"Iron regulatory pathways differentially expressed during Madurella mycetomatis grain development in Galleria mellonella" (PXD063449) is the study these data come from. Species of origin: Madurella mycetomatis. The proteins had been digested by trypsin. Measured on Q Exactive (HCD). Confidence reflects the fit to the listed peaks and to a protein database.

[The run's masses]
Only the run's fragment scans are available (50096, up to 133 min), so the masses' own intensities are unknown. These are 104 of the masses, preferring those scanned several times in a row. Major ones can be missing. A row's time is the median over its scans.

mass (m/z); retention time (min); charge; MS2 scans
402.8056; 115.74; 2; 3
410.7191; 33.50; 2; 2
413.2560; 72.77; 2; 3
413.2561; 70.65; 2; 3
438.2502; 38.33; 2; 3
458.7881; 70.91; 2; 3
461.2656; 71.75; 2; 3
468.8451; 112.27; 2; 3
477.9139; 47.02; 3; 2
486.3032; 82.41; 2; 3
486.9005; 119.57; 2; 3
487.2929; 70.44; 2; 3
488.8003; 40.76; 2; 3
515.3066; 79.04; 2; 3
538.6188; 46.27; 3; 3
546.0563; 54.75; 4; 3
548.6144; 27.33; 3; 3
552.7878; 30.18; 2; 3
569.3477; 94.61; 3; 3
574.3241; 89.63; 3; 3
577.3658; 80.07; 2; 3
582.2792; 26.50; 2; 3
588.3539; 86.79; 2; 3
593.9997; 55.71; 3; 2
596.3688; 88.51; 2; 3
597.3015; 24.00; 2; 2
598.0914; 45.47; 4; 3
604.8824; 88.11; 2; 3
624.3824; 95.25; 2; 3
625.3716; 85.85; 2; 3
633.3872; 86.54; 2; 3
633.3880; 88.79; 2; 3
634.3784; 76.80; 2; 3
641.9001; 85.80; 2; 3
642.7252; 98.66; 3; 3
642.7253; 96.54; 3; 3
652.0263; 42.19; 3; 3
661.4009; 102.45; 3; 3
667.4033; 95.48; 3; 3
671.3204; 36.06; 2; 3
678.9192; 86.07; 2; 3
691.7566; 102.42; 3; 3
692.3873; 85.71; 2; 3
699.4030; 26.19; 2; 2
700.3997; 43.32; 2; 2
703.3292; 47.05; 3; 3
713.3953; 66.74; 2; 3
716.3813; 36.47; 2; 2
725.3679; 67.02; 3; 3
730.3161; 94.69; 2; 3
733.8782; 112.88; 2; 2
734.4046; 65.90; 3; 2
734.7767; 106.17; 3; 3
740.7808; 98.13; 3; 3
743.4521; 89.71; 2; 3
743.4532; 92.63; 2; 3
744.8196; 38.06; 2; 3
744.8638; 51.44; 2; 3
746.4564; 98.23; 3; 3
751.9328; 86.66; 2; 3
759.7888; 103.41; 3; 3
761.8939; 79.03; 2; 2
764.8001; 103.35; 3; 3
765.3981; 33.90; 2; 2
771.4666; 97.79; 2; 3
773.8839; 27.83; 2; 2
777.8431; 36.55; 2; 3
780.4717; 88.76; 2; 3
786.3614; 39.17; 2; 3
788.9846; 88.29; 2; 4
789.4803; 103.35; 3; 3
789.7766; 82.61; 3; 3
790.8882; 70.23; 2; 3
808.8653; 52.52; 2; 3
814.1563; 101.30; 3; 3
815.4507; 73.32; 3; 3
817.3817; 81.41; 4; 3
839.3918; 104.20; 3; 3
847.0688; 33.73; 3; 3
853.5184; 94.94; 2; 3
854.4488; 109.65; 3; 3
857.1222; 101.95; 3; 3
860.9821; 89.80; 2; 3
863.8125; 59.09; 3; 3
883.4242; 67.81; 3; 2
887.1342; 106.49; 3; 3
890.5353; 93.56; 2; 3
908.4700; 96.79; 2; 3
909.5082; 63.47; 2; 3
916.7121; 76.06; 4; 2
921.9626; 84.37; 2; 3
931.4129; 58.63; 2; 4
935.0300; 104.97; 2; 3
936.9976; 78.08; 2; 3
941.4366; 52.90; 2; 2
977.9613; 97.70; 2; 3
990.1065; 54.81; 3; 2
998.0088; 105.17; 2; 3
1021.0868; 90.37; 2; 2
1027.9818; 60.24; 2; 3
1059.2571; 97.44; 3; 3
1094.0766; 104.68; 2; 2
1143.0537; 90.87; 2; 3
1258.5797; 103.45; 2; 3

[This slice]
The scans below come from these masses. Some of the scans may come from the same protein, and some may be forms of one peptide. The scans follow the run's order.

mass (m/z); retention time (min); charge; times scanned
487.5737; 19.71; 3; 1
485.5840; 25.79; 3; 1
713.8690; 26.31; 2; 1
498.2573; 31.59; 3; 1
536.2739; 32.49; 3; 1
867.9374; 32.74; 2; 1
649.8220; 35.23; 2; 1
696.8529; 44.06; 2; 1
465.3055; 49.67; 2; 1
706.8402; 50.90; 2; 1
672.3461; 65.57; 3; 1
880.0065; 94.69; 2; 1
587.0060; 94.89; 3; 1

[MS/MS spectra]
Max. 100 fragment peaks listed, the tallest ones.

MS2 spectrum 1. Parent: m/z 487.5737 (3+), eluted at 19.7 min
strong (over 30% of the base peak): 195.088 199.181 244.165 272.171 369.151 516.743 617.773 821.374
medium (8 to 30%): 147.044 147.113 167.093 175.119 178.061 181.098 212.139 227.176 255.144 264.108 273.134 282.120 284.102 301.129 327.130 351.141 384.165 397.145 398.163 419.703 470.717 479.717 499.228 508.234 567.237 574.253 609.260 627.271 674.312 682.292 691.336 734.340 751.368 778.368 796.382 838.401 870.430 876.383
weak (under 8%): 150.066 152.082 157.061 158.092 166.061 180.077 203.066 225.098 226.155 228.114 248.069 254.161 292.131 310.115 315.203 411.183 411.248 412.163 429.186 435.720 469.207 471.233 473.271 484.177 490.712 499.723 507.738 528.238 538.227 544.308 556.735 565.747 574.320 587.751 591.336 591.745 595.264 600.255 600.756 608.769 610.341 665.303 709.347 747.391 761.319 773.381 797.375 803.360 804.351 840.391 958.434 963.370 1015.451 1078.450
Hits: {"LLSDGHSC[+57.0215]YRPR": "firm, 99%"}
Source protein: 40S ribosomal protein S6 (MMYC01_200757, A0A175WH16)
Assigned peaks:
ion	m/z
y1-NH3	158.09
internal GH-CO	167.09
y1	175.12
internal GH	195.09
a2	199.18
internal SD	203.07
internal HS	225.10
b2	227.18
internal SC[+57.0215]	248.07
y2-H2O	254.16
y2-NH3	255.14
internal GHS-H2O	264.11
y2	272.17
internal GHS	282.12
internal DGH	310.12
internal SDGH	397.15
y3-NH3	411.25
y6(2+)	419.70
y7-NH3(2+)	479.72
y8-H2O(2+)	507.74
y8-NH3(2+)	508.23
y8(2+)	516.74
y9-NH3(2+)	565.75
internal SC[+57.0215]YR	567.24
y9(2+)	574.25
y4	591.34
y10-H2O(2+)	608.77
y10-NH3(2+)	609.26
y10(2+)	617.77
y11-H2O(2+)	665.30
y11(2+)	674.31
y5-NH3	734.34
y5	751.37
y6-NH3	821.37
y6	838.40
y7-NH3	958.43
y8-NH3	1015.45

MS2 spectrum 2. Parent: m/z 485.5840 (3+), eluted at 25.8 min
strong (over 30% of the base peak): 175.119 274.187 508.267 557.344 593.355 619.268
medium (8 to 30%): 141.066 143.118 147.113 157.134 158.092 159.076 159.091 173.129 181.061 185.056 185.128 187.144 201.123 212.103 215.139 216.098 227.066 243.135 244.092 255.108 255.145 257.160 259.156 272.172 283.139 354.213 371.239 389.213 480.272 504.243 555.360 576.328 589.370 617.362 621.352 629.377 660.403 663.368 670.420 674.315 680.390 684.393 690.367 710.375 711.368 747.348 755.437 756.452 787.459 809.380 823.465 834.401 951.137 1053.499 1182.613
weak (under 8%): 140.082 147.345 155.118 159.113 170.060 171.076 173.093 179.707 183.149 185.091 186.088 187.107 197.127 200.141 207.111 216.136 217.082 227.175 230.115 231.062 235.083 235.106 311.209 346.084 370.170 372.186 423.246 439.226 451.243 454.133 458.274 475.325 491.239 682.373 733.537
Hits: {"RFFGLSKDDDVR": "firm, 99%"}
Source protein: 40S ribosomal protein S6 (MMYC01_200757, A0A175WH16)
Assigned peaks:
ion	m/z
y1-NH3	158.09
y1	175.12
y2-NH3	257.16
y2	274.19
y3-NH3	372.19
y3	389.21
a3	423.25
b3	451.24
a4	480.27
b4-NH3	491.24
y4	504.24
b4	508.27
a5	593.36
y5	619.27
b5	621.35
b6-H2O	690.37
y7	834.40

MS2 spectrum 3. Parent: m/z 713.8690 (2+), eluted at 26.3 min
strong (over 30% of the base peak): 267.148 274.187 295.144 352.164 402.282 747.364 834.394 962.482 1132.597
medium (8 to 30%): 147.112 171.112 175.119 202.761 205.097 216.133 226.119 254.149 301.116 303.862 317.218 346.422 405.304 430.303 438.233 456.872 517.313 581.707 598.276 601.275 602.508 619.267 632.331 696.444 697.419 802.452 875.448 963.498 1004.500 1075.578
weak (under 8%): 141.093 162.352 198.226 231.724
Hits: {"FFGLSKDDDVRK": "firm, 99%"}
Source protein: 40S ribosomal protein S6 (MMYC01_200757, A0A175WH16)
Assigned peaks:
ion	m/z
y1	147.11
internal GL	171.11
internal FG	205.10
internal SK	216.13
a2	267.15
b2	295.14
b3	352.16
y3	402.28
y7(2+)	438.23
y4	517.31
y5	632.33
y6	747.36
y7	875.45
y8	962.48
y9	1075.58
y10	1132.60

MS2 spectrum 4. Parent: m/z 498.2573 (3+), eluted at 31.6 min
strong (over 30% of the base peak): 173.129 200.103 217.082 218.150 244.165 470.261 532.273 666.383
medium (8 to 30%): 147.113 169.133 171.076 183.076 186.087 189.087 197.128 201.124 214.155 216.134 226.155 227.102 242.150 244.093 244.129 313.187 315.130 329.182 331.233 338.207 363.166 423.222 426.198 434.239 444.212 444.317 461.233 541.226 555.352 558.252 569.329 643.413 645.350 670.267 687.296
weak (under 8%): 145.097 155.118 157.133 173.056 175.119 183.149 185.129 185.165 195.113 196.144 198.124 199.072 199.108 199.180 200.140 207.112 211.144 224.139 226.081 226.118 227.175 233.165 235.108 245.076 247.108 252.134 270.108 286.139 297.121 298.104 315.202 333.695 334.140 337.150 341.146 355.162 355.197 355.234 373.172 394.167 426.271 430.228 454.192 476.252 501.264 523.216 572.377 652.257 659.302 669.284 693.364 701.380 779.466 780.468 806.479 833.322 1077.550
Hits: {"KDEANEYAQILAK": "firm, 99%"}
Source protein: 40S ribosomal protein S6 (MMYC01_200757, A0A175WH16)
Assigned peaks:
ion	m/z
y1	147.11
y2-H2O	200.14
y2-NH3	201.12
a2	216.13
y2	218.15
b2-H2O	226.12
b2-NH3	227.10
b2	244.13
internal EAN-H2O	297.12
internal AQI	313.19
internal EAN	315.13
y3	331.23
b3-H2O	355.16
internal QIL	355.23
internal YAQ	363.17
b3	373.17
b4-H2O	426.20
internal AQIL	426.27
b4	444.21
y4	444.32
internal YAQI	476.25
b5-NH3	541.23
y5-NH3	555.35
b5	558.25
y5	572.38
y6	643.41
a6	659.30
b6-H2O	669.28
b6-NH3	670.27
b6	687.30
y7	806.48

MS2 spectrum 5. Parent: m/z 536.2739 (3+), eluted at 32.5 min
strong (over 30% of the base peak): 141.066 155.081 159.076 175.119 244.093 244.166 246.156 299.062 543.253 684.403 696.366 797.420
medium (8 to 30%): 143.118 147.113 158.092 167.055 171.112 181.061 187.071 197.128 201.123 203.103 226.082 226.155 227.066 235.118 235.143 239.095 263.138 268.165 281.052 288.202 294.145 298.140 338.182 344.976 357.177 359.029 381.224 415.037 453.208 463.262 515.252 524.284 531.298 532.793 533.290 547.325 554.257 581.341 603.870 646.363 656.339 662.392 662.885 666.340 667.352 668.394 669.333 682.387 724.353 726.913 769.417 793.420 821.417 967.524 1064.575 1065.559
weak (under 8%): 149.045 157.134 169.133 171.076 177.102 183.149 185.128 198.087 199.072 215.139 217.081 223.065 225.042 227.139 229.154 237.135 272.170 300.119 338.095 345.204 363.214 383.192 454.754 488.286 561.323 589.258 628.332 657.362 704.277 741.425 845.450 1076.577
Hits: {"GEQDIPGLTDTVHPK": "firm, 99%"}
Source protein: 40S ribosomal protein S6 (MMYC01_200757, A0A175WH16)
Assigned peaks:
ion	m/z
y1	147.11
a2	159.08
b2	187.07
y2-H2O	226.16
y2-NH3	227.14
y2	244.17
internal IPG	268.17
internal TVH	338.18
internal QDI	357.18
y3-H2O	363.21
y3	381.22
internal DIPG	383.19
internal DTVH	453.21
y4-NH3	463.26
y10-NH3(2+)	524.28
y10(2+)	532.79
y10(2+) isotope	533.29
y5	581.34
y6	696.37
y7	797.42
y9	967.52
y10	1064.58

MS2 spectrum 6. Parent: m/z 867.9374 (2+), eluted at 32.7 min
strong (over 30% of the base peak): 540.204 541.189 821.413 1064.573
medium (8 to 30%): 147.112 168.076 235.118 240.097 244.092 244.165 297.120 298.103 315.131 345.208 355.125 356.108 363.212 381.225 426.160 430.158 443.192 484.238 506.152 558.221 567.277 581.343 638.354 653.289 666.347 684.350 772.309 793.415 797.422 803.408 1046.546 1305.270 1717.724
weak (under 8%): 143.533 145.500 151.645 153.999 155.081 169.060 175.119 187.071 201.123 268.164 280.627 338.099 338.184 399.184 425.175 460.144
Against scan 5, this peptide measures about 128.06 Da heavier. The peaks in common include that scan's y1, y2, y3, y5, y7 and y10. Moved by the same mass: that scan's b2 to 315.13 (b3 here).
Hits: {"QGEQDIPGLTDTVHPK": "firm, 99%"}
Source protein: 40S ribosomal protein S6 (MMYC01_200757, A0A175WH16)
Assigned peaks:
ion	m/z
y1	147.11
internal PG	155.08
b2-H2O	168.08
b2-NH3	169.06
internal GE	187.07
internal TV	201.12
internal HP	235.12
internal QD	244.09
y2	244.17
internal IPG	268.16
b3-H2O	297.12
b3-NH3	298.10
b3	315.13
internal TVH	338.18
y3-H2O	363.21
y3	381.23
b4-H2O	425.18
b4-NH3	426.16
internal GEQD	430.16
b4	443.19
internal PGLTD	484.24
b5-H2O	540.20
b5-NH3	541.19
b5	558.22
y5	581.34
b6-H2O	653.29
y7	797.42
y10-H2O	1046.55
y10	1064.57

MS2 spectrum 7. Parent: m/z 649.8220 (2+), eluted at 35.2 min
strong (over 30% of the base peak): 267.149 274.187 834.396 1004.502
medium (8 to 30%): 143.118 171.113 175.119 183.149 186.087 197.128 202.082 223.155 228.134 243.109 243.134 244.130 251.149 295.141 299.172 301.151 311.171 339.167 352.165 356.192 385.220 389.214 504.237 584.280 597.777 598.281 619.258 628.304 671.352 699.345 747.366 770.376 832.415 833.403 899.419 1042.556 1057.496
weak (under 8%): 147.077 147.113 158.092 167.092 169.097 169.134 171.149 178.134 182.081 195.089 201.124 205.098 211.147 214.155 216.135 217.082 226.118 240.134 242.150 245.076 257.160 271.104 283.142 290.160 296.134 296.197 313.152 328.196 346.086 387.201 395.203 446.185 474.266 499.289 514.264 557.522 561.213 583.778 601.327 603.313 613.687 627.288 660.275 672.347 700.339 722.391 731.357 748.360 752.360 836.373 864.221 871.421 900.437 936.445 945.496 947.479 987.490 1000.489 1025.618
Against scan 3, this peptide measures about 128.09 Da lighter. The peaks in common include that scan's b2 and b3. Shifted by that mass: scan 3's y3 to 274.19 (y2 here), y4 to 389.21 (y3 here), y5 to 504.24 (y4 here), y7 to 747.37 (y6 here), y8 to 834.40 (y7 here).
Hits: {"FFGLSKDDDVR": "firm, 99%"}
Source protein: 40S ribosomal protein S6 (MMYC01_200757, A0A175WH16)
Assigned peaks:
ion	m/z
y1-NH3	158.09
y1	175.12
y2-NH3	257.16
a2	267.15
y2	274.19
b2	295.14
internal DDD	346.09
b3	352.17
y3	389.21
internal SKDD	446.19
y4	504.24
y6	747.37
y7	834.40
y8	947.48
y9	1004.50

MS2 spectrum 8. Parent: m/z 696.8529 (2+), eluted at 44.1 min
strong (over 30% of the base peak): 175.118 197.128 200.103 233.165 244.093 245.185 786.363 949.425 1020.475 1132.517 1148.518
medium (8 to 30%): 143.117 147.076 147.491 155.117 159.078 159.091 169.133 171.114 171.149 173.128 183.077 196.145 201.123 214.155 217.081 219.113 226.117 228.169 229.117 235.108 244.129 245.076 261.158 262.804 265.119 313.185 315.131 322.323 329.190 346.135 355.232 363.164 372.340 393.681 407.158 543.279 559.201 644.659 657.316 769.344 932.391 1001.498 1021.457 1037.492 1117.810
Hits: {"VKDEANEYAQIL": "firm, 99%"}
Source protein: 40S ribosomal protein S6 (MMYC01_200757, A0A175WH16)
Assigned peaks:
ion	m/z
b2	228.17
y2	245.19
internal AQI	313.19
internal EAN	315.13
y3-H2O	355.23
internal YAQ	363.16
b7(2+)	393.68
internal NEY	407.16
b5	543.28
b6	657.32
b7-NH3	769.34
b7	786.36
b8-NH3	932.39
b8	949.43
b9	1020.48
b10	1148.52

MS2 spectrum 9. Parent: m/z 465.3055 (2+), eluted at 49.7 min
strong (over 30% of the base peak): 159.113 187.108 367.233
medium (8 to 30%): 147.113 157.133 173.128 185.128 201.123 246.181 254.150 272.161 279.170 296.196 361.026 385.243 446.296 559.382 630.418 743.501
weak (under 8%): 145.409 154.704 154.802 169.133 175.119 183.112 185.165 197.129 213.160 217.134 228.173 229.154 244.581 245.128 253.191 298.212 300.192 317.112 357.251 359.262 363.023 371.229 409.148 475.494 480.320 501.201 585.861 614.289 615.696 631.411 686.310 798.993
Hits: {"SVLALSIVK": "firm, 99%"}
Source protein: 40S ribosomal protein S6 (MMYC01_200757, A0A175WH16)
Assigned peaks:
ion	m/z
y1	147.11
internal LA-CO	157.13
a2	159.11
internal LS-CO	173.13
internal LS-H2O	183.11
internal LA	185.13
internal VL-CO	185.17
b2	187.11
internal LS	201.12
internal VL	213.16
y2-NH3	229.15
y2	246.18
internal ALS-H2O	254.15
internal ALS	272.16
internal LAL	298.21
b3	300.19
y3	359.26
b4	371.23
internal LALS	385.24
y4	446.30
y5	559.38
y6	630.42
y7	743.50

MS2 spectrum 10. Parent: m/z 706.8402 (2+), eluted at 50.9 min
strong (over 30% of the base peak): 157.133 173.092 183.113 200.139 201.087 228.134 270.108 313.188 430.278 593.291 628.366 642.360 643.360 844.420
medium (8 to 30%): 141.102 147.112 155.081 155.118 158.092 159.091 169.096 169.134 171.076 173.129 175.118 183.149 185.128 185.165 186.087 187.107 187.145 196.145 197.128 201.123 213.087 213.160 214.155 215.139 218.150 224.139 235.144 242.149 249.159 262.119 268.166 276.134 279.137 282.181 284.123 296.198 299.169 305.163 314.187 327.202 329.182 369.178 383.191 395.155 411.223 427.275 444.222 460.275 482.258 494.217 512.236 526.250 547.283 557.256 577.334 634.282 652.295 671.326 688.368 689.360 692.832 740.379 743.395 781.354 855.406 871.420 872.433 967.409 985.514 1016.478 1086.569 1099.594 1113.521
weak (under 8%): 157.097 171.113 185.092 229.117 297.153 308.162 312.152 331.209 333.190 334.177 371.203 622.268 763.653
Hits: {"AEVPGDPLGDEWK": "fair, 80%", "something else": "speculative, 20%"}
Source protein: 40S ribosomal protein S6 (MMYC01_200757, A0A175WH16), if the peptide is right
Assigned peaks:
ion	m/z
y1	147.11
imm(W)	159.09
a2	173.09
b2	201.09
y2	333.19
y3-H2O	444.22
y10(2+)	557.26
y5	634.28
y12(2+)	671.33
y7	844.42
y9	1016.48
y10	1113.52

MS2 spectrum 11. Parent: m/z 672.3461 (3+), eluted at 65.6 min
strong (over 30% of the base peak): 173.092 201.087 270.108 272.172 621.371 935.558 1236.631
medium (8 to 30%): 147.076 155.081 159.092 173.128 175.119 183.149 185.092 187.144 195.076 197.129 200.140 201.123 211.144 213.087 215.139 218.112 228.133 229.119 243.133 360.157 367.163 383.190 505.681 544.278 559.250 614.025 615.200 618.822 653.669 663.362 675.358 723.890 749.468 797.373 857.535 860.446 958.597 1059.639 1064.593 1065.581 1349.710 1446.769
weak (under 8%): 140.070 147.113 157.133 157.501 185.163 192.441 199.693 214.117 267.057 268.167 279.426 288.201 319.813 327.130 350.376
Hits: {"AEVPGDPLGDEWKGYILR": "firm, 99%"}
Source protein: 40S ribosomal protein S6 (MMYC01_200757, A0A175WH16)
Assigned peaks:
ion	m/z
internal PG	155.08
imm(W)	159.09
a2	173.09
y1	175.12
internal PL-CO	183.15
internal DP-CO	185.09
internal VP	197.13
b2	201.09
internal EV-CO	201.12
internal PL	211.14
internal DP	213.09
internal EV	229.12
internal PLG	268.17
internal PGD	270.11
y2	288.20
internal PGDP	367.16
internal EVPG	383.19
internal DEWK	559.25
y10(2+)	618.82
y5	621.37
y11(2+)	675.36
y12(2+)	723.89
y6	749.47
y7	935.56
y8	1064.59
y10	1236.63
y11	1349.71
y12	1446.77

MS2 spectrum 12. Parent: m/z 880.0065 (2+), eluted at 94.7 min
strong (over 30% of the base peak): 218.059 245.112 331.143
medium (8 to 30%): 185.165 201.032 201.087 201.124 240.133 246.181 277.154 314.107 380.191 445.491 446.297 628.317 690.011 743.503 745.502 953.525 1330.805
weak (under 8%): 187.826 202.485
Compared with scan 9, this peptide measures about 829.40 Da heavier. Shared peaks include scan 9's y2, y4 and y7.
Hits: {"GC[+57.0215]IVSAELSVLALSIVK": "good, 90%"}
Source protein: 40S ribosomal protein S6 (MMYC01_200757, A0A175WH16)
Assigned peaks:
ion	m/z
internal AE	201.09
internal LS	201.12
b2	218.06
y2	246.18
b3	331.14
y4	446.30
y7	743.50

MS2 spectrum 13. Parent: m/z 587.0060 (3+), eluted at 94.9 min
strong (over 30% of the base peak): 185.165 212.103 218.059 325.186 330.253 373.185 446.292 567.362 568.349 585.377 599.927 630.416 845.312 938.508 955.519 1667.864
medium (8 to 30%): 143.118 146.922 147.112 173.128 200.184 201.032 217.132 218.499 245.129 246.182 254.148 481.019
Same neutral mass as scan 12, in a different charge state and at about the same time. Shared peaks include scan 12's b2, y2 and y4.
Hits: {"GC[+57.0215]IVSAELSVLALSIVK": "good, 90%"}
Source protein: 40S ribosomal protein S6 (MMYC01_200757, A0A175WH16)
Assigned peaks:
ion	m/z
y1	147.11
b2	218.06
y2	246.18
y4	446.29
y6	630.42

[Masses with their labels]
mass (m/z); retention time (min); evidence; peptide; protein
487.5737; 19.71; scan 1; LLSDGHSC[+57.0215]YRPR; 40S ribosomal protein S6 (A0A175WH16)
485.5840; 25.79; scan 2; RFFGLSKDDDVR; 40S ribosomal protein S6 (A0A175WH16)
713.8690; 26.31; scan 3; FFGLSKDDDVRK; 40S ribosomal protein S6 (A0A175WH16)
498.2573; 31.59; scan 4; KDEANEYAQILAK; 40S ribosomal protein S6 (A0A175WH16)
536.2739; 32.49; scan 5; GEQDIPGLTDTVHPK; 40S ribosomal protein S6 (A0A175WH16)
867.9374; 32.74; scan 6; QGEQDIPGLTDTVHPK; 40S ribosomal protein S6 (A0A175WH16)
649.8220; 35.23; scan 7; FFGLSKDDDVR; 40S ribosomal protein S6 (A0A175WH16)
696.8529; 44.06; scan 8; VKDEANEYAQIL; 40S ribosomal protein S6 (A0A175WH16)
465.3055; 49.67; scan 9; SVLALSIVK; 40S ribosomal protein S6 (A0A175WH16)
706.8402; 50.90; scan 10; AEVPGDPLGDEWK (uncertain); 40S ribosomal protein S6 (A0A175WH16), if the peptide is right
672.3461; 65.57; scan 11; AEVPGDPLGDEWKGYILR; 40S ribosomal protein S6 (A0A175WH16)
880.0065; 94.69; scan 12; GC[+57.0215]IVSAELSVLALSIVK; 40S ribosomal protein S6 (A0A175WH16)
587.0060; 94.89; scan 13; GC[+57.0215]IVSAELSVLALSIVK; 40S ribosomal protein S6 (A0A175WH16)

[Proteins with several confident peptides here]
- Scans 1, 2, 3, 4, 5, 6, 7, 8, 9, 11, 12 and 13: 11 peptides of 40S ribosomal protein S6 (MMYC01_200757, A0A175WH16). These scans cover residues 33-50, 75-86, 98-130, 142-154 and 203-216 of its 238 residues. Scan 10 may belong here too.